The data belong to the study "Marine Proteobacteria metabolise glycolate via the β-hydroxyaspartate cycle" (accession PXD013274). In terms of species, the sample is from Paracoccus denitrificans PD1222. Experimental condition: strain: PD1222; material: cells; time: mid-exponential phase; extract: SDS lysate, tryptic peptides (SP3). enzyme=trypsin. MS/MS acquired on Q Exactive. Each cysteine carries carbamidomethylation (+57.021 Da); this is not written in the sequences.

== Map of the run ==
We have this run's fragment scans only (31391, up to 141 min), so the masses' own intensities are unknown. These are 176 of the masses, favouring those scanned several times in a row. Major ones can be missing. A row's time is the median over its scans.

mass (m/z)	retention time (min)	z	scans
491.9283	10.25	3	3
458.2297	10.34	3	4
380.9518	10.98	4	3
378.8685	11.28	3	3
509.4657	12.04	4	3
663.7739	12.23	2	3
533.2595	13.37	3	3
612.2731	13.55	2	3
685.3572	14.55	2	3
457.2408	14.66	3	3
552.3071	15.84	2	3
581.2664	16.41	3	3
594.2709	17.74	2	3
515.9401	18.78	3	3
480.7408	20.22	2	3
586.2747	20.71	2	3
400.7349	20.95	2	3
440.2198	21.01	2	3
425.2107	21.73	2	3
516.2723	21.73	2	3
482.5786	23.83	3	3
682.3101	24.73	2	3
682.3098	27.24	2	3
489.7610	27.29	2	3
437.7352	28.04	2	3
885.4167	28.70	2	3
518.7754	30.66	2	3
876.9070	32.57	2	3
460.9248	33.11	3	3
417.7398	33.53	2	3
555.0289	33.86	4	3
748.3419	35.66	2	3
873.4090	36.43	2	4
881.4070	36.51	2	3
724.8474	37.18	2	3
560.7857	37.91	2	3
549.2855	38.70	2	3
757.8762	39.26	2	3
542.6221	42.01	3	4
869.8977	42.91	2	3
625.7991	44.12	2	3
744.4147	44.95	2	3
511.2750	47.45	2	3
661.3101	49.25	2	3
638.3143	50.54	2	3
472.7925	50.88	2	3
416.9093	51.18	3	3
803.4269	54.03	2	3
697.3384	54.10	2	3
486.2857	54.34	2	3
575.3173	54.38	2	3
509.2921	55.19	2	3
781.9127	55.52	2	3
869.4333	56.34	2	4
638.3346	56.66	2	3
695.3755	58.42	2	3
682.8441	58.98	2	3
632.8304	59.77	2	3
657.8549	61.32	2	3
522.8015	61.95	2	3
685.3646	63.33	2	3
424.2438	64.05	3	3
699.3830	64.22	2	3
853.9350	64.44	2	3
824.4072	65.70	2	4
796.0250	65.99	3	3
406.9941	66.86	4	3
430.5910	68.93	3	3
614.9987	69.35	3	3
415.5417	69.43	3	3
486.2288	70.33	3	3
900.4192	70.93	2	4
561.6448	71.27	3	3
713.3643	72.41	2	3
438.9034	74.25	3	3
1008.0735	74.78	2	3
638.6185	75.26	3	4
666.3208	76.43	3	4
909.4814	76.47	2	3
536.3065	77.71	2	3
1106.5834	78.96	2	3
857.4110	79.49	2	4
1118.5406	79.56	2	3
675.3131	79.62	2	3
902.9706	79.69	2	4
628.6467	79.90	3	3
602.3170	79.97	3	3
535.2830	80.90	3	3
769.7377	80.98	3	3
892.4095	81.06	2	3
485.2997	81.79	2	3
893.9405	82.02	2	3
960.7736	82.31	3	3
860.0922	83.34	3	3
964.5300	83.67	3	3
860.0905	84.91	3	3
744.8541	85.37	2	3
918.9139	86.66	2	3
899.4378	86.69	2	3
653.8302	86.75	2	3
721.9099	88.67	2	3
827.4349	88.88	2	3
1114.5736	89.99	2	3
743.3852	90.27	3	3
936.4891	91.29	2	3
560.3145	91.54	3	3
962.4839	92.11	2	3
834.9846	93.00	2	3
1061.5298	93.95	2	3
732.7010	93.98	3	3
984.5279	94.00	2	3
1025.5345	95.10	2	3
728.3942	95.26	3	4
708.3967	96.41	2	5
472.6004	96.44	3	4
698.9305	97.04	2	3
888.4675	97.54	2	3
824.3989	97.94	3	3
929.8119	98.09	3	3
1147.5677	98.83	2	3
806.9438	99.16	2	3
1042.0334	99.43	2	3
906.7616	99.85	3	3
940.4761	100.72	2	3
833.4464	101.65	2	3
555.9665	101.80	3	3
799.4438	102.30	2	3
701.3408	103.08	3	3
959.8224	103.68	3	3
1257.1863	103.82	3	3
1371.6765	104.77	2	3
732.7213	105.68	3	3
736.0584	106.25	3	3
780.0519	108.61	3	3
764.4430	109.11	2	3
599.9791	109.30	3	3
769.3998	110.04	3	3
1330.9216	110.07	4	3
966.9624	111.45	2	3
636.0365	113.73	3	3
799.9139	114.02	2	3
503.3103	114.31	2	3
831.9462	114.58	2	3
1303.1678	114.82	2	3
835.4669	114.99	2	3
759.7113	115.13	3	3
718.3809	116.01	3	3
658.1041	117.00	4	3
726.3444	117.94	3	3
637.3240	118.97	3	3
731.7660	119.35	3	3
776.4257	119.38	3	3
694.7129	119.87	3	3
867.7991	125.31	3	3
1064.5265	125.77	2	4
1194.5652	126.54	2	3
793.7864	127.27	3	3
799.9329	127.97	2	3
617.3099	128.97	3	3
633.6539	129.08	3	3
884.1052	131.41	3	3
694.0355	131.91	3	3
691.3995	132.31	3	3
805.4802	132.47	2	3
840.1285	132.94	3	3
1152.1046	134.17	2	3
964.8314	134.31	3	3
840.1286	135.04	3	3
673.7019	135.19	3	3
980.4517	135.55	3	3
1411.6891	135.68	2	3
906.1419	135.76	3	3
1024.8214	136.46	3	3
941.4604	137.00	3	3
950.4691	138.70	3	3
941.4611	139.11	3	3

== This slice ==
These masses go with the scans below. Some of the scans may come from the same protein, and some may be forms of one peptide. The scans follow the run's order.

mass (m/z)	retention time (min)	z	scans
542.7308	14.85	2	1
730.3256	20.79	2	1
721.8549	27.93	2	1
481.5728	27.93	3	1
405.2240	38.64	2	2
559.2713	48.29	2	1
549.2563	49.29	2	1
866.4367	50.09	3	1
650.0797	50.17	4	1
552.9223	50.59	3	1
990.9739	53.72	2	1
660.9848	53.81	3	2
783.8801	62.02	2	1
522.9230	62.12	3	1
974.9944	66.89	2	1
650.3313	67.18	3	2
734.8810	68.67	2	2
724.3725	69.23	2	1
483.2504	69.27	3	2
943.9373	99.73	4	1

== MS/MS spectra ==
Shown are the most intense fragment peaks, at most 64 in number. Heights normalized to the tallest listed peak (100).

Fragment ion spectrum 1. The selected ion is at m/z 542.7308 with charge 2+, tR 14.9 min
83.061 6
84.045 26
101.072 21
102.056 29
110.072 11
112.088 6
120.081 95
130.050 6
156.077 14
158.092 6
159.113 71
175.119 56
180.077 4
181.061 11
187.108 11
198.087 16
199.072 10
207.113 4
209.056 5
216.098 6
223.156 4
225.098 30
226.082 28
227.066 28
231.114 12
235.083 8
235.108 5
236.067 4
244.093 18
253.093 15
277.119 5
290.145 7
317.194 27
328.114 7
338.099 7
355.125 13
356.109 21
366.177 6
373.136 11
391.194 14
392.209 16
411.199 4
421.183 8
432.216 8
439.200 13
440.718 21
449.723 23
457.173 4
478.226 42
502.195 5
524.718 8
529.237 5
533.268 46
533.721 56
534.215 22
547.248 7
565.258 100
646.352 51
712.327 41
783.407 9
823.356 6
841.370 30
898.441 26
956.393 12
Match: QDEFSSTDR
Estimated confidence: firm
Peak identities: {"y1": 175.119, "y2": 290.145, "y3": 391.194, "y4": 478.226, "y5": 565.258, "y6": 712.327, "y7": 841.370, "y8": 956.393, "b2": 244.093, "b3": 373.136, "y1-NH3": 158.092, "y5-H2O": 547.248, "y7-H2O": 823.356, "b2-H2O": 226.082, "b2-NH3": 227.066, "b3-H2O": 355.125, "b3-NH3": 356.109, "b4-H2O": 502.195, "a1": 101.072, "a2": 216.098, "prec-H2O²⁺": 533.721, "prec-NH3²⁺": 534.215, "FS-CO internal": 207.113, "FS internal": 235.108, "EF internal": 277.119, "imm(E-H2O)": 84.045, "imm(E)": 102.056, "imm(R-NH3)": 112.088, "imm(F)": 120.081}

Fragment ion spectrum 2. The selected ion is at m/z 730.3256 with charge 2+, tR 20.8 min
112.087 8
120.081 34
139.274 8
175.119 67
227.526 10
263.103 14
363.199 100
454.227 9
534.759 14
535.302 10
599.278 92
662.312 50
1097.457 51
Match: FDESYRPSDSTR
Estimated confidence: good
Peak identities: {"y1": 175.119, "y3": 363.199, "y6": 662.312, "y9²⁺": 534.759, "y10²⁺": 599.278, "b2": 263.103, "b9": 1097.457, "imm(R-NH3)": 112.087, "imm(F)": 120.081}

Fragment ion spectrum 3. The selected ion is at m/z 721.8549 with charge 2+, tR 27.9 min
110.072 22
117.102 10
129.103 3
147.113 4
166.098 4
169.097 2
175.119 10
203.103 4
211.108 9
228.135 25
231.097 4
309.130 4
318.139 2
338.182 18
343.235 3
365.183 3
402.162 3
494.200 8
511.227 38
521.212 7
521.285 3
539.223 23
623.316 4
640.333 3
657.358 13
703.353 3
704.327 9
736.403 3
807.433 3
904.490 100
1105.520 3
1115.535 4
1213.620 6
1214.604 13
Match: TENGHPALGVEYR
Estimated confidence: firm
Peak identities: {"y1": 175.119, "y2": 338.182, "y5": 623.316, "y6": 736.403, "y7": 807.433, "y8": 904.490, "b2": 231.097, "b4": 402.162, "b5": 539.223, "b11": 1105.520, "b5-H2O": 521.212, "a2": 203.103, "a5": 511.227, "PA internal": 169.097, "NGH internal": 309.130, "imm(H)": 110.072}

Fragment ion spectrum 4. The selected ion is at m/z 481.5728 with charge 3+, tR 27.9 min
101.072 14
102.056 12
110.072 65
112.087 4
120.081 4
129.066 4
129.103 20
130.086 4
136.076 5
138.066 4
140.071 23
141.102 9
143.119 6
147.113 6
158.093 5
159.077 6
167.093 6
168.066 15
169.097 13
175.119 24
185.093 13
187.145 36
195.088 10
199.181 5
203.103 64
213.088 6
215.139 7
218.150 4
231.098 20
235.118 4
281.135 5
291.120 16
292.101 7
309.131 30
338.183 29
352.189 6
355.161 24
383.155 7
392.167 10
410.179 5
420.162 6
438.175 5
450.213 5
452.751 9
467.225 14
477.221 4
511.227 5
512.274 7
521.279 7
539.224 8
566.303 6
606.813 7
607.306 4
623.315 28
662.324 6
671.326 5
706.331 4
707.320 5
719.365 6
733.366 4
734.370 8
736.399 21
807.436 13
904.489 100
The same neutral mass as scan 3, in a different charge state and at about the same time. Recurring here: that scan's b2, b5, y1, y2, y5, y6, y7 and y8.
Match: TENGHPALGVEYR
Estimated confidence: firm
Peak identities: {"y1": 175.119, "y2": 338.183, "y3": 467.225, "y5": 623.315, "y6": 736.399, "y7": 807.436, "y8": 904.489, "y8²⁺": 452.751, "y9²⁺": 521.279, "y11²⁺": 606.813, "y12²⁺": 671.326, "b2": 231.098, "b5": 539.224, "y1-NH3": 158.093, "y9-H2O²⁺": 512.274, "y12-H2O²⁺": 662.324, "b2-H2O": 213.088, "a2": 203.103, "a5": 511.227, "PA-CO internal": 141.102, "GH-CO internal": 167.093, "PA internal": 169.097, "GH internal": 195.088, "HP internal": 235.118, "NGH internal": 309.131, "ENGH internal": 438.175, "imm(E)": 102.056, "imm(H)": 110.072, "imm(R-NH3)": 112.087, "imm(Y)": 136.076}

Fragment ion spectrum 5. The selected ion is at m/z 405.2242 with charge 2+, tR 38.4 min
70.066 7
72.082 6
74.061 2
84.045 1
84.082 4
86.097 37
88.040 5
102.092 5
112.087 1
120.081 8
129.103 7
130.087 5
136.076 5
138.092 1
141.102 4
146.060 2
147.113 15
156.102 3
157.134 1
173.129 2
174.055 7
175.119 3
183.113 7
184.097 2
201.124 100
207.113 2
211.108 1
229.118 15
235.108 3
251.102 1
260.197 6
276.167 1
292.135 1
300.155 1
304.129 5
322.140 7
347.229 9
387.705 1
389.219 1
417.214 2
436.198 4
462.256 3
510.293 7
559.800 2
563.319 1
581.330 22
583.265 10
Match: DLAYSIK
Estimated confidence: good
Peak identities: {"y1": 147.113, "y2": 260.197, "y3": 347.229, "y4": 510.293, "y5": 581.330, "b2": 229.118, "b3": 300.155, "y1-H2O": 129.103, "y1-NH3": 130.087, "y5-H2O": 563.319, "b2-H2O": 211.108, "a1": 88.040, "a2": 201.124, "AY-CO internal": 207.113, "AY internal": 235.108, "YS internal": 251.102, "AYS-H2O internal": 304.129, "AYS internal": 322.140, "imm(K-NH3)": 84.082, "imm(L/I)": 86.097, "imm(Y)": 136.076}

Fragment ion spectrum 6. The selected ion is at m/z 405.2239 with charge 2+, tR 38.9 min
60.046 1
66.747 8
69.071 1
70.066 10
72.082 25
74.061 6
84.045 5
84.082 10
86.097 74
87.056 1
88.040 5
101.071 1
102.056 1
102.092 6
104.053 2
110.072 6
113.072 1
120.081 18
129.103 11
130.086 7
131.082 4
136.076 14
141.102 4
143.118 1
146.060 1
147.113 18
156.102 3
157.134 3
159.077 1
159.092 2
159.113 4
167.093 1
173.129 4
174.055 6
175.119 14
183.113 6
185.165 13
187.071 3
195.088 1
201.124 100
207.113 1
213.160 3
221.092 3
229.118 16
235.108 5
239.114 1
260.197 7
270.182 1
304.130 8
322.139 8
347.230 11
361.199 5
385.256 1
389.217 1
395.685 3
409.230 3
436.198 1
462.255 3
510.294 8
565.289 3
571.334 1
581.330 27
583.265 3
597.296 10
Same precursor as scan 5. Shared peaks include scan 5's b2, y1, y2, y3, y4 and y5.
Match: DLAYSIK
Estimated confidence: firm
Peak identities: {"y1": 147.113, "y2": 260.197, "y3": 347.230, "y4": 510.294, "y5": 581.330, "b2": 229.118, "y1-H2O": 129.103, "y1-NH3": 130.086, "a1": 88.040, "a2": 201.124, "AY-CO internal": 207.113, "AY internal": 235.108, "AYS-H2O internal": 304.130, "AYS internal": 322.139, "imm(S)": 60.046, "imm(K-NH3)": 84.082, "imm(L/I)": 86.097, "imm(Y)": 136.076}

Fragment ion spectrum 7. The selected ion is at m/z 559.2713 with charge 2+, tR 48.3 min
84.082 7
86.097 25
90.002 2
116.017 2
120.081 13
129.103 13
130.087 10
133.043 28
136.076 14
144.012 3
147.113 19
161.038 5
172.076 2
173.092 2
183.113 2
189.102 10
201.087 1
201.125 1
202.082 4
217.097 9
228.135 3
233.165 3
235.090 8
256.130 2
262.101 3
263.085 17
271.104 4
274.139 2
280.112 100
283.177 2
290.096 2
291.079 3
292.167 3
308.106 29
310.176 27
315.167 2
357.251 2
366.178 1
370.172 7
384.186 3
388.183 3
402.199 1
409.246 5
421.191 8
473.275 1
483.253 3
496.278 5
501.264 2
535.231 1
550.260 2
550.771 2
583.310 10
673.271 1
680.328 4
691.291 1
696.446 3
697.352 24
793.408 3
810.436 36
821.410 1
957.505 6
Match: CFLNSSVYK
Estimated confidence: firm
Peak identities: {"y1": 147.113, "y2": 310.176, "y3": 409.246, "y4": 496.278, "y5": 583.310, "y6": 697.352, "y7": 810.436, "y8": 957.505, "b2": 308.106, "b3": 421.191, "b4": 535.231, "y1-H2O": 129.103, "y1-NH3": 130.087, "y2-H2O": 292.167, "y6-NH3": 680.328, "y7-NH3": 793.408, "b2-H2O": 290.096, "b6-H2O": 691.291, "a1": 133.043, "a2": 280.112, "prec-H2O²⁺": 550.260, "NS internal": 202.082, "LN internal": 228.135, "SSV-H2O internal": 256.130, "SSV internal": 274.139, "LNS internal": 315.167, "NSSV internal": 388.183, "LNSS internal": 402.199, "imm(K-NH3)": 84.082, "imm(L/I)": 86.097, "imm(F)": 120.081, "imm(Y)": 136.076}

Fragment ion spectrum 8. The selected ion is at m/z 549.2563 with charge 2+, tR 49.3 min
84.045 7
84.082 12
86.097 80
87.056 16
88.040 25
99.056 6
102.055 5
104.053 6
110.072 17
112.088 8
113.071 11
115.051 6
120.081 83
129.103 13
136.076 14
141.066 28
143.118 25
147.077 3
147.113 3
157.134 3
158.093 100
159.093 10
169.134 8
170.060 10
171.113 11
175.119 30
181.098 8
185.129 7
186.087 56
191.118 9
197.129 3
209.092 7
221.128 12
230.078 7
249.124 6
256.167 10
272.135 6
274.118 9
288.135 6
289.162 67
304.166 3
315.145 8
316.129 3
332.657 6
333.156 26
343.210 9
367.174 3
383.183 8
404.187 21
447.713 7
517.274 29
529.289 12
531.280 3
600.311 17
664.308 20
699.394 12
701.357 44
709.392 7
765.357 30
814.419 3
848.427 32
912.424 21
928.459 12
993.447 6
Match: NAFTM[Oxidation]IDNR
Estimated confidence: firm
Peak identities: {"y1": 175.119, "y2": 289.162, "y3": 404.187, "y4": 517.274, "y5": 664.308, "y5²⁺": 332.657, "y6": 765.357, "y6²⁺": 383.183, "y7": 912.424, "b2": 186.087, "b3": 333.156, "y2-NH3": 272.135, "y5-CH4SO": 600.311, "y6-CH4SO": 701.357, "y7-CH4SO": 848.427, "y7-H2O²⁺": 447.713, "b3-H2O": 315.145, "b3-NH3": 316.129, "a1": 87.056, "a2": 158.093, "FT-CO internal": 221.128, "DN internal": 230.078, "FT internal": 249.124, "imm(L/I)": 86.097, "imm(D)": 88.040, "imm(M)": 104.053, "imm(R-NH3)": 112.088, "imm(F)": 120.081}

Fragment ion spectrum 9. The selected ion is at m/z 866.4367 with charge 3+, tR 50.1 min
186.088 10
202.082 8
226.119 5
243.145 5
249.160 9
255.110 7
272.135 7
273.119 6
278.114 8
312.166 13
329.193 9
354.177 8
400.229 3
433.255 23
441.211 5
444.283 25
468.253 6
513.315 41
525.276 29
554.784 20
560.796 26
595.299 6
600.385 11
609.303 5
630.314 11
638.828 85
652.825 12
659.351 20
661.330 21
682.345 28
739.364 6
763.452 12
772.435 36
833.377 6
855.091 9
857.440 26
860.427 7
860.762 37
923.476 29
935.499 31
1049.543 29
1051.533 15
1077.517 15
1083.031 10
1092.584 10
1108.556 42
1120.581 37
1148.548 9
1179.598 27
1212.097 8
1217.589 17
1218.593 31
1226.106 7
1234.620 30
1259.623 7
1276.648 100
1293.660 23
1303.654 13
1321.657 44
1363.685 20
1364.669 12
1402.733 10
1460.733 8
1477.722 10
Match: IYRPEIYNANSPAGQCYRPSLK
Estimated confidence: firm
Peak identities: {"y4": 444.283, "y5": 600.385, "y6": 763.452, "y7": 923.476, "y8": 1051.533, "y9": 1108.556, "y9²⁺": 554.784, "y10": 1179.598, "y11": 1276.648, "y11²⁺": 638.828, "y12": 1363.685, "y12²⁺": 682.345, "y13": 1477.722, "y13²⁺": 739.364, "y19²⁺": 1083.031, "b3": 433.255, "b5": 659.351, "b6": 772.435, "b7": 935.499, "b7²⁺": 468.253, "b8": 1049.543, "b8²⁺": 525.276, "b9": 1120.581, "b9²⁺": 560.796, "b10": 1234.620, "b11": 1321.657, "b11²⁺": 661.330, "b18²⁺": 1077.517, "b21²⁺": 1226.106, "y11-NH3": 1259.623, "y11-NH3²⁺": 630.314, "b10-NH3": 1217.589, "b10-NH3²⁺": 609.303, "b11-H2O": 1303.654, "b11-NH3²⁺": 652.825, "a2": 249.160, "a9": 1092.584, "a11": 1293.660, "prec-H2O³⁺": 860.427, "prec-NH3³⁺": 860.762, "NA internal": 186.088, "NS internal": 202.082, "PAG internal": 226.119, "ANS-H2O internal": 255.110, "ANS internal": 273.119, "YN internal": 278.114, "PAGQ internal": 354.177}

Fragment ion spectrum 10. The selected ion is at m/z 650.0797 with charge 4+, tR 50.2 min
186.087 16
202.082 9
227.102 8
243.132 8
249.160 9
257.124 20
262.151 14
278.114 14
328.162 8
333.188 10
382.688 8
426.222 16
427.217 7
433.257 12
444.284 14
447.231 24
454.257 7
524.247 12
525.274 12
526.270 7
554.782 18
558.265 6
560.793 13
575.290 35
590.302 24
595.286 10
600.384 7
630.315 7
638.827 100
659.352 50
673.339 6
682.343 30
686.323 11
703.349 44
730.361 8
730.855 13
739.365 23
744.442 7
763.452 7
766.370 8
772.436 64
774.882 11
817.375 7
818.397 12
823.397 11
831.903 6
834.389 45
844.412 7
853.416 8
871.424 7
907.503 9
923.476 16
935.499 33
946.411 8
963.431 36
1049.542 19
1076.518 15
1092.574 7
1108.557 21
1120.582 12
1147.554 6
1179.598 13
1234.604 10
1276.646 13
The same neutral mass as scan 9, at another charge and at about the same time. The peaks in common include scan 9's y7, y9, y9²⁺, y10, y11, y11²⁺, y12²⁺ and y13²⁺.
Match: IYRPEIYNANSPAGQCYRPSLK
Estimated confidence: firm
Peak identities: {"y4": 444.284, "y5": 600.384, "y6": 763.452, "y7": 923.476, "y8²⁺": 526.270, "y9": 1108.557, "y9²⁺": 554.782, "y10": 1179.598, "y10²⁺": 590.302, "y11": 1276.646, "y11²⁺": 638.827, "y11³⁺": 426.222, "y12²⁺": 682.343, "y13²⁺": 739.365, "y14²⁺": 774.882, "y15²⁺": 831.903, "b3": 433.257, "b5": 659.352, "b6": 772.436, "b7": 935.499, "b8": 1049.542, "b8²⁺": 525.274, "b9": 1120.582, "b9²⁺": 560.793, "y11-NH3²⁺": 630.315, "y12-H2O²⁺": 673.339, "y13-H2O²⁺": 730.361, "y13-NH3²⁺": 730.855, "y14-NH3²⁺": 766.370, "y15-NH3²⁺": 823.397, "a2": 249.160, "a6": 744.442, "a7": 907.503, "NA internal": 186.087, "NS internal": 202.082, "PE internal": 227.102, "EI internal": 243.132, "YN internal": 278.114}
Probable co-eluting peptide: AANAGGVATSALEMQQNASR, charge 3, m/z 649.65; its peaks: b3 257.124, y2 262.151, b4 328.162, y3 333.188, y4 447.231, y5 575.290, y6 703.349, y7 834.389, b11 871.424, y8 963.431, y9 1076.518, y10 1147.554

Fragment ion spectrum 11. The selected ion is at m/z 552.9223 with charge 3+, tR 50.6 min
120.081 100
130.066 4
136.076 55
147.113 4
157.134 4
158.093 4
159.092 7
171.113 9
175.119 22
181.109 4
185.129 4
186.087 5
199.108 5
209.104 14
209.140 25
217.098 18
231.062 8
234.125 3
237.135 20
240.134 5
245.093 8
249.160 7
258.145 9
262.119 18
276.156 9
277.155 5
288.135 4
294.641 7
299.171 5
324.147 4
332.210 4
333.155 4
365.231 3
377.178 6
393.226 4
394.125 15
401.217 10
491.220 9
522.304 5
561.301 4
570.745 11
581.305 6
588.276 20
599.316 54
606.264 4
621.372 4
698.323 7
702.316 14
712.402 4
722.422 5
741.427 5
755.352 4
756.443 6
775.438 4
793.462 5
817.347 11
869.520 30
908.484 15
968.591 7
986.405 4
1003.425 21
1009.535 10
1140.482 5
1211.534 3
Match: FNALAHWDNPNSDR
Estimated confidence: firm
Peak identities: {"y1": 175.119, "y3": 377.178, "y4": 491.220, "y5": 588.276, "y5²⁺": 294.641, "y6": 702.316, "y7": 817.347, "y8": 1003.425, "y9": 1140.482, "y9²⁺": 570.745, "y10²⁺": 606.264, "y12²⁺": 698.323, "y13²⁺": 755.352, "b2": 262.119, "b3": 333.155, "y1-NH3": 158.093, "y8-NH3": 986.405, "b2-NH3": 245.093, "a2": 234.125, "AL-CO internal": 157.134, "AH-CO internal": 181.109, "AL internal": 185.129, "NA internal": 186.087, "AH internal": 209.104, "NAL internal": 299.171, "HW internal": 324.147, "ALAH internal": 393.226, "imm(F)": 120.081, "imm(W)": 159.092}

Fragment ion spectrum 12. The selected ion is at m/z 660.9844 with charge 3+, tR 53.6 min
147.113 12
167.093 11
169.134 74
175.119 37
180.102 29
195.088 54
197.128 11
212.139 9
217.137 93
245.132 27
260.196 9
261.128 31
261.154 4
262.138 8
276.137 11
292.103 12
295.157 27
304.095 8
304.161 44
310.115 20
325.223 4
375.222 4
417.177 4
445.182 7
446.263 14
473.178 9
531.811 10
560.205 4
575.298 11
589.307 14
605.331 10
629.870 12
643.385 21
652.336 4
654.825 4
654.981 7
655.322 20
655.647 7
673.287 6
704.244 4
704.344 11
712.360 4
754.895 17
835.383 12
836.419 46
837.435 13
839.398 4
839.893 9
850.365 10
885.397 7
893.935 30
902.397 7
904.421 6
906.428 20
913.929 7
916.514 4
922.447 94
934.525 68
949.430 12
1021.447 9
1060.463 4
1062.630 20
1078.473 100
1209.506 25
Match: HGDYSLTQIVYDREER
Estimated confidence: firm
Peak identities: {"y1": 175.119, "y2": 304.161, "y4": 589.307, "y4²⁺": 295.157, "y10²⁺": 654.825, "y12²⁺": 754.895, "y13²⁺": 836.419, "y14²⁺": 893.935, "y15²⁺": 922.447, "b2": 195.088, "b3": 310.115, "b4": 473.178, "b5": 560.205, "b6": 673.287, "b8": 902.397, "b14²⁺": 839.398, "y6-NH3": 850.365, "y7-NH3": 949.430, "y15-NH3²⁺": 913.929, "b3-H2O": 292.103, "a2": 167.093, "a4": 445.182, "prec-H2O³⁺": 654.981}

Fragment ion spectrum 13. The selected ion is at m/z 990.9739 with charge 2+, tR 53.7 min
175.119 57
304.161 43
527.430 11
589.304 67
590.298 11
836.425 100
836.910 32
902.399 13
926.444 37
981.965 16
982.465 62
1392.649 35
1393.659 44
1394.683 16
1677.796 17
The same neutral mass as scan 12, at another charge and at about the same time. The peaks in common include that scan's b8, y1, y2, y4 and y13²⁺.
Match: HGDYSLTQIVYDREER
Estimated confidence: good
Peak identities: {"y1": 175.119, "y2": 304.161, "y4": 589.304, "y13²⁺": 836.425, "b8": 902.399, "b12": 1392.649, "b14": 1677.796, "prec-H2O²⁺": 981.965, "prec-NH3²⁺": 982.465, "b12+i": 1393.659}

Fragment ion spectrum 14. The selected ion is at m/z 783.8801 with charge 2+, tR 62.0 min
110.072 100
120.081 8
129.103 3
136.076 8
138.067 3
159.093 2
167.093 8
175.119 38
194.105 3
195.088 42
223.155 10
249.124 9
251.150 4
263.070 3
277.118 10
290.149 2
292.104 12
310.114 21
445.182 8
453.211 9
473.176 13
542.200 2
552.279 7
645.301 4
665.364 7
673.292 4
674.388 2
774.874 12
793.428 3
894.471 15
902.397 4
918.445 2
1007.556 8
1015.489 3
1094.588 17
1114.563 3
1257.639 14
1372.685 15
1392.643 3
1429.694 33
Against scan 12, the neutral mass is about 414.19 Da lighter. The peaks in common include scan 12's b2, b3, b4, b6, b8 and y1.
Match: HGDYSLTQIVYDR
Estimated confidence: firm
Peak identities: {"y1": 175.119, "y2": 290.149, "y3": 453.211, "y4": 552.279, "y5": 665.364, "y6": 793.428, "y7": 894.471, "y8": 1007.556, "y9": 1094.588, "y10": 1257.639, "y11": 1372.685, "y12": 1429.694, "b2": 195.088, "b3": 310.114, "b4": 473.176, "b6": 673.292, "b8": 902.397, "b9": 1015.489, "b10": 1114.563, "b12": 1392.643, "b3-H2O": 292.104, "b5-H2O": 542.200, "a2": 167.093, "a4": 445.182, "a6": 645.301, "prec-H2O²⁺": 774.874, "imm(H)": 110.072, "imm(Y)": 136.076}

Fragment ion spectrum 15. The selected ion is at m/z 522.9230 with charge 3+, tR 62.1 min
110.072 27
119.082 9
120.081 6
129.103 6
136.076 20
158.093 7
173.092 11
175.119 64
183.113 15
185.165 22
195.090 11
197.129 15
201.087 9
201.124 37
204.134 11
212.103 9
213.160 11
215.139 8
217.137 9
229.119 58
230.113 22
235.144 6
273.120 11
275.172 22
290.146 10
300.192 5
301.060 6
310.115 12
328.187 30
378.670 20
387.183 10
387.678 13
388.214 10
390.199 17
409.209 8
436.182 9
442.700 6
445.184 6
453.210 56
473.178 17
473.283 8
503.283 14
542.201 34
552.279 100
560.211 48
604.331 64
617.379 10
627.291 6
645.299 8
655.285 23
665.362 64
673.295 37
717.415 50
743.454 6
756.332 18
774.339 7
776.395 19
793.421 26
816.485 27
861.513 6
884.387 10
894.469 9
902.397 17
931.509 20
Same neutral mass as scan 14, at another charge and at about the same time. Recurring here: scan 14's b8, y1, y2, y3, y4, y5, y6 and y7.
Match: HGDYSLTQIVYDR
Estimated confidence: firm
Peak identities: {"y1": 175.119, "y2": 290.146, "y3": 453.210, "y4": 552.279, "y5": 665.362, "y6": 793.421, "y7": 894.469, "b2": 195.090, "b3": 310.115, "b4": 473.178, "b5": 560.211, "b6": 673.295, "b7": 774.339, "b7²⁺": 387.678, "b8": 902.397, "y1-NH3": 158.093, "y2-NH3": 273.120, "y3-NH3": 436.182, "y6-NH3": 776.395, "b5-H2O": 542.201, "b6-H2O": 655.285, "b7-H2O": 756.332, "b7-H2O²⁺": 378.670, "b8-H2O": 884.387, "b8-H2O²⁺": 442.700, "a4": 445.184, "a6": 645.299, "SL-H2O internal": 183.113, "IV-CO internal": 185.165, "LT-H2O internal": 197.129, "SL internal": 201.124, "TQ-H2O internal": 212.103, "IV internal": 213.160, "LT internal": 215.139, "TQ internal": 230.113, "imm(H)": 110.072, "imm(Y)": 136.076}
Probable co-eluting peptide: LDVITLDAGK, charge 2, m/z 522.80; its peaks: y2 204.134, b2 229.119, y3 275.172, b3 328.187, y4 390.199, y5 503.283, y6 604.331, y7 717.415, y8 816.485, y9 931.509

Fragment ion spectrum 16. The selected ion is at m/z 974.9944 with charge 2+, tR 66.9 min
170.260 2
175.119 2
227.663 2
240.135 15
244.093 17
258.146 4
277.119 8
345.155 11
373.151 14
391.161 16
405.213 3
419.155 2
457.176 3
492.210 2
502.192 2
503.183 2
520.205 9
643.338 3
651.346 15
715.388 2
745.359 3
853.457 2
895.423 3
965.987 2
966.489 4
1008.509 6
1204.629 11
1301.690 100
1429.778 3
Match: ENFEKPPVICLSVSSSR
Estimated confidence: firm
Peak identities: {"y1": 175.119, "y8": 895.423, "y9": 1008.509, "y11": 1204.629, "y12": 1301.690, "y12²⁺": 651.346, "y13": 1429.778, "y13²⁺": 715.388, "y15²⁺": 853.457, "b2": 244.093, "b3": 391.161, "b4": 520.205, "b6": 745.359, "b3-H2O": 373.151, "b4-H2O": 502.192, "b4-NH3": 503.183, "a4": 492.210, "prec-H2O²⁺": 965.987, "prec-NH3²⁺": 966.489, "EK-H2O internal": 240.135, "EK internal": 258.146, "FE internal": 277.119, "FEK internal": 405.213}

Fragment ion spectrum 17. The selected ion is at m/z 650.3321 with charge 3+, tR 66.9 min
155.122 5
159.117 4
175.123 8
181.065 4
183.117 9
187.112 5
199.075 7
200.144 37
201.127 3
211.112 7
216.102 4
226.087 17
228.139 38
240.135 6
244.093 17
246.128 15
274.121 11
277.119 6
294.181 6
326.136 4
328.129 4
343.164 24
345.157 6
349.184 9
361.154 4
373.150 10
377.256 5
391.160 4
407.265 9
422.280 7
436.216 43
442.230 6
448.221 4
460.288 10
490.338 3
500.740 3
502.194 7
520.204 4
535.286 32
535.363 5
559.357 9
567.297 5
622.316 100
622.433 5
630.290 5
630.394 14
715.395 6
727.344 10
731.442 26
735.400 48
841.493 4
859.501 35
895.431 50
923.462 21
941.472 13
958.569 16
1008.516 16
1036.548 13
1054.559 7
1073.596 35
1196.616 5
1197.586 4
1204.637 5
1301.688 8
The same neutral mass as scan 16, at another charge and at about the same time. Recurring here: scan 16's b2, b3, b4, y8, y9, y11, y12 and y13²⁺.
Match: ENFEKPPVICLSVSSSR
Estimated confidence: firm
Peak identities: {"y3": 349.184, "y4": 436.216, "y5": 535.286, "y6": 622.316, "y7": 735.400, "y8": 895.431, "y8²⁺": 448.221, "y9": 1008.516, "y11": 1204.637, "y12": 1301.688, "y13²⁺": 715.395, "b2": 244.093, "b3": 391.160, "b4": 520.204, "b8": 941.472, "b9": 1054.559, "b3-H2O": 373.150, "b4-H2O": 502.194, "b5-H2O": 630.290, "b6-H2O": 727.344, "b8-H2O": 923.462, "b9-H2O": 1036.548, "IC-CO internal": 246.128, "IC internal": 274.121, "FE internal": 277.119, "PPV internal": 294.181, "CLS internal": 361.154, "PPVI internal": 407.265, "KPPV internal": 422.280, "PPVIC internal": 567.297}

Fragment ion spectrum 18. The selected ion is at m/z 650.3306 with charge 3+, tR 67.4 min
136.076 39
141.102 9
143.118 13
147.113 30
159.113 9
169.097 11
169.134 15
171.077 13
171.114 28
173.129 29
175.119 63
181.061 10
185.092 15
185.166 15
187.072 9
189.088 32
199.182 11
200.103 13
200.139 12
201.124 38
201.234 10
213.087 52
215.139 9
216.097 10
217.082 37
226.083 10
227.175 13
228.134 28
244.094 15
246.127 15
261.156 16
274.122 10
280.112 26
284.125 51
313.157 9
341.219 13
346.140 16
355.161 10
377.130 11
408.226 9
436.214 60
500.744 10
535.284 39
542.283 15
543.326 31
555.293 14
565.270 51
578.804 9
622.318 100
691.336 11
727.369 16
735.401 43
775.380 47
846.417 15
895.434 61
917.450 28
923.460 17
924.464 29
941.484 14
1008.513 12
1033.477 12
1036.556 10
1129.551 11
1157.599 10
The same neutral mass as scan 16, in a different charge state. The peaks in common include that scan's b2, y1, y8 and y9.
Match: ENFEKPPVICLSVSSSR
Estimated confidence: firm
Peak identities: {"y1": 175.119, "y4": 436.214, "y5": 535.284, "y6": 622.318, "y7": 735.401, "y8": 895.434, "y9": 1008.513, "b2": 244.094, "b2-H2O": 226.083, "b8-H2O": 923.460, "b9-H2O": 1036.556, "a2": 216.097}

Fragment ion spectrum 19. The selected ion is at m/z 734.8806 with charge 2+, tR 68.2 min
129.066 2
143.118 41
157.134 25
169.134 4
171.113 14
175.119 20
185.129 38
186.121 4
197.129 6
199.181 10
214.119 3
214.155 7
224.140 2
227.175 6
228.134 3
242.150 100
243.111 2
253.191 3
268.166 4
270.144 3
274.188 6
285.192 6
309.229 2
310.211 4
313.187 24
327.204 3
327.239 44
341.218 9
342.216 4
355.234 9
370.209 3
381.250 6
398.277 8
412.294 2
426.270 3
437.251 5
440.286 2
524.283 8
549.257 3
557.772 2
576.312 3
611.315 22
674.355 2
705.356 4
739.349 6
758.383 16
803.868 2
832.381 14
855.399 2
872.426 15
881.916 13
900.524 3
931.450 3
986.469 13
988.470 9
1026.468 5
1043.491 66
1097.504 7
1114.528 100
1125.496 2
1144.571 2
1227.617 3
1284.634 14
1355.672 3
Match: LAGIAGNNFSSYVR
Estimated confidence: firm
Peak identities: {"y1": 175.119, "y2": 274.188, "y3": 437.251, "y4": 524.283, "y5": 611.315, "y6": 758.383, "y7": 872.426, "y8": 986.469, "y9": 1043.491, "y10": 1114.528, "y10²⁺": 557.772, "y11": 1227.617, "y12": 1284.634, "y13": 1355.672, "b2": 185.129, "b3": 242.150, "b4": 355.234, "b5": 426.270, "y7-NH3": 855.399, "y9-NH3": 1026.468, "y10-NH3": 1097.504, "y10-NH3²⁺": 549.257, "b3-H2O": 224.140, "a2": 157.134, "a3": 214.155, "a4": 327.239, "a5": 398.277, "AG internal": 129.066, "GI-CO internal": 143.118, "GI internal": 171.113, "AGN internal": 243.111, "AGIA internal": 313.187}

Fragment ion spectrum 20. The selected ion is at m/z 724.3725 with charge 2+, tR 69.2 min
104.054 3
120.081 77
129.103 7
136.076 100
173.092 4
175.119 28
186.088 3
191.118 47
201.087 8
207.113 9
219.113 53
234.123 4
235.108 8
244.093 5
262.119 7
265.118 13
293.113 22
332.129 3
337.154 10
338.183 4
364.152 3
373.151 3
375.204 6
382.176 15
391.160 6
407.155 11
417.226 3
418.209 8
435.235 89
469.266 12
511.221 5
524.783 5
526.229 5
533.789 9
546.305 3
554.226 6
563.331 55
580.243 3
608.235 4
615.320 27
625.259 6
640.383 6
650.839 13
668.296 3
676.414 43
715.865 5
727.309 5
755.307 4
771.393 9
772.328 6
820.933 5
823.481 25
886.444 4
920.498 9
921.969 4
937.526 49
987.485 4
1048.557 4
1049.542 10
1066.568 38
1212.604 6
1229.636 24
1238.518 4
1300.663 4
Match: FAYENFIKPYR
Estimated confidence: firm
Peak identities: {"y1": 175.119, "y2": 338.183, "y3": 435.235, "y4": 563.331, "y5": 676.414, "y6": 823.481, "y7": 937.526, "y7²⁺": 469.266, "y8": 1066.568, "y8²⁺": 533.789, "y9": 1229.636, "y9²⁺": 615.320, "y10": 1300.663, "y10²⁺": 650.839, "b2": 219.113, "b3": 382.176, "b4": 511.221, "b5": 625.259, "b6": 772.328, "y3-H2O": 417.226, "y3-NH3": 418.209, "y4-NH3": 546.305, "y7-NH3": 920.498, "y8-H2O": 1048.557, "y8-NH3": 1049.542, "y8-H2O²⁺": 524.783, "y9-NH3": 1212.604, "b5-NH3": 608.235, "b6-NH3": 755.307, "a2": 191.118, "prec-NH3²⁺": 715.865, "AY-CO internal": 207.113, "NF-CO internal": 234.123, "AY internal": 235.108, "EN internal": 244.093, "NF internal": 262.119, "YE-CO internal": 265.118, "YE internal": 293.113, "AYE internal": 364.152, "ENF-H2O internal": 373.151, "NFI internal": 375.204, "ENF internal": 391.160, "YEN internal": 407.155, "YENF internal": 554.226, "imm(F)": 120.081, "imm(Y)": 136.076}

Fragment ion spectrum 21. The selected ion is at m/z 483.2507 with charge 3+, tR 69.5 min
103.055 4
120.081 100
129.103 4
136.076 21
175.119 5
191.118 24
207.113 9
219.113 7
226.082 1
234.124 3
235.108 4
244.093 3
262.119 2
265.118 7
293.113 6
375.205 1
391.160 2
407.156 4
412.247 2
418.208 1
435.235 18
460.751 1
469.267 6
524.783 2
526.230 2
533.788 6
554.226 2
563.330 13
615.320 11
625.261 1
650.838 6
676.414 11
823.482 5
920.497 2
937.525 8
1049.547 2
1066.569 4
The same neutral mass as scan 20, in a different charge state and at about the same time. Recurring here: scan 20's y5, y6, y7, y7²⁺, y8, y8²⁺, y9²⁺ and y10²⁺.
Match: FAYENFIKPYR
Estimated confidence: firm
Peak identities: {"y1": 175.119, "y3": 435.235, "y4": 563.330, "y5": 676.414, "y6": 823.482, "y6²⁺": 412.247, "y7": 937.525, "y7²⁺": 469.267, "y8": 1066.569, "y8²⁺": 533.788, "y9²⁺": 615.320, "y10²⁺": 650.838, "b2": 219.113, "b5": 625.261, "y3-NH3": 418.208, "y7-NH3": 920.497, "y7-NH3²⁺": 460.751, "y8-NH3": 1049.547, "y8-H2O²⁺": 524.783, "a2": 191.118, "AY-CO internal": 207.113, "EN-H2O internal": 226.082, "NF-CO internal": 234.124, "AY internal": 235.108, "EN internal": 244.093, "NF internal": 262.119, "YE-CO internal": 265.118, "YE internal": 293.113, "NFI internal": 375.205, "ENF internal": 391.160, "YEN internal": 407.156, "YENF internal": 554.226, "imm(F)": 120.081, "imm(Y)": 136.076}

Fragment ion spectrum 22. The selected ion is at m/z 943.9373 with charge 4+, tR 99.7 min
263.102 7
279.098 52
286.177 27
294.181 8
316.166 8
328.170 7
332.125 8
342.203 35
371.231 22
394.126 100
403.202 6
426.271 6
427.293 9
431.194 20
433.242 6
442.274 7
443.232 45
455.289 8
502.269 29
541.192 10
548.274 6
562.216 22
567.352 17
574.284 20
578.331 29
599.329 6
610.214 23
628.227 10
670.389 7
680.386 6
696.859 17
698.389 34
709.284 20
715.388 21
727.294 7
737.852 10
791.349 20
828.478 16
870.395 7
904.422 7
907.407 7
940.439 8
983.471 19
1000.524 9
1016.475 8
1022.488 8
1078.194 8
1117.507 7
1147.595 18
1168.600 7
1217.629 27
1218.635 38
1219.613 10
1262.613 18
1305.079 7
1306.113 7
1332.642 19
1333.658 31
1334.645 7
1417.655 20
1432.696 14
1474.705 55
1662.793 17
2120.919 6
Match: DYDFSVVLPQHNEGQPHFSTPDDFGDLHGNLFK
Estimated confidence: firm
Peak identities: {"y2": 294.181, "y5": 578.331, "y6": 715.388, "y7": 828.478, "y9": 1000.524, "y10": 1147.595, "y11": 1262.613, "y13": 1474.705, "y13²⁺": 737.852, "y15": 1662.793, "y18²⁺": 1022.488, "y23²⁺": 1305.079, "y23³⁺": 870.395, "y25²⁺": 1417.655, "y29³⁺": 1078.194, "b2": 279.098, "b3": 394.126, "b4": 541.192, "b5": 628.227, "b6": 727.294, "b5-H2O": 610.214, "b6-H2O": 709.284, "DF internal": 263.102, "SVV internal": 286.177, "FSVV internal": 433.242}

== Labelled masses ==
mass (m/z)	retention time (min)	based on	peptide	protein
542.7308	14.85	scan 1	QDEFSSTDR	DUF1852 domain-containing protein (A1B1R2)
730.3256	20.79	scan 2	FDESYRPSDSTR	DUF1852 domain-containing protein (A1B1R2)
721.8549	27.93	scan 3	TENGHPALGVEYR	DUF1852 domain-containing protein (A1B1R2)
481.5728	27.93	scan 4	TENGHPALGVEYR	DUF1852 domain-containing protein (A1B1R2)
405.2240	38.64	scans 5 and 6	DLAYSIK	DUF1852 domain-containing protein (A1B1R2)
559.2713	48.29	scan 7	CFLNSSVYK	DUF1852 domain-containing protein (A1B1R2)
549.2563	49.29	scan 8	NAFTM[Oxidation]IDNR	DUF1852 domain-containing protein (A1B1R2)
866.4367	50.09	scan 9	IYRPEIYNANSPAGQCYRPSLK	DUF1852 domain-containing protein (A1B1R2)
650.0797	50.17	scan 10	IYRPEIYNANSPAGQCYRPSLK	DUF1852 domain-containing protein (A1B1R2)
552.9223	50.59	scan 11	FNALAHWDNPNSDR	DUF1852 domain-containing protein (A1B1R2)
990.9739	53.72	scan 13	HGDYSLTQIVYDREER	DUF1852 domain-containing protein (A1B1R2)
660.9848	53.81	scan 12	HGDYSLTQIVYDREER	DUF1852 domain-containing protein (A1B1R2)
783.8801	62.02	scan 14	HGDYSLTQIVYDR	DUF1852 domain-containing protein (A1B1R2)
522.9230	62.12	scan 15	HGDYSLTQIVYDR	DUF1852 domain-containing protein (A1B1R2)
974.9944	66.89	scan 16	ENFEKPPVICLSVSSSR	DUF1852 domain-containing protein (A1B1R2)
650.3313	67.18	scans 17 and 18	ENFEKPPVICLSVSSSR	DUF1852 domain-containing protein (A1B1R2)
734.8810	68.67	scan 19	LAGIAGNNFSSYVR	DUF1852 domain-containing protein (A1B1R2)
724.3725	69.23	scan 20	FAYENFIKPYR	DUF1852 domain-containing protein (A1B1R2)
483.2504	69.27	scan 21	FAYENFIKPYR	DUF1852 domain-containing protein (A1B1R2)
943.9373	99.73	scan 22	DYDFSVVLPQHNEGQPHFSTPDDFGDLHGNLFK	DUF1852 domain-containing protein (A1B1R2)

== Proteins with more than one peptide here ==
- Scans 1, 2, 3, 4, 5, 6, 7, 8, 9, 10, 11, 12, 13, 14, 15, 16, 17, 18, 19, 20, 21 and 22: 14 peptides of DUF1852 domain-containing protein (Pden_1354, A1B1R2). These scans cover residues 4-10, 14-25, 45-67, 109-181, 186-207, 258-295 and 305-315 of its 327 residues.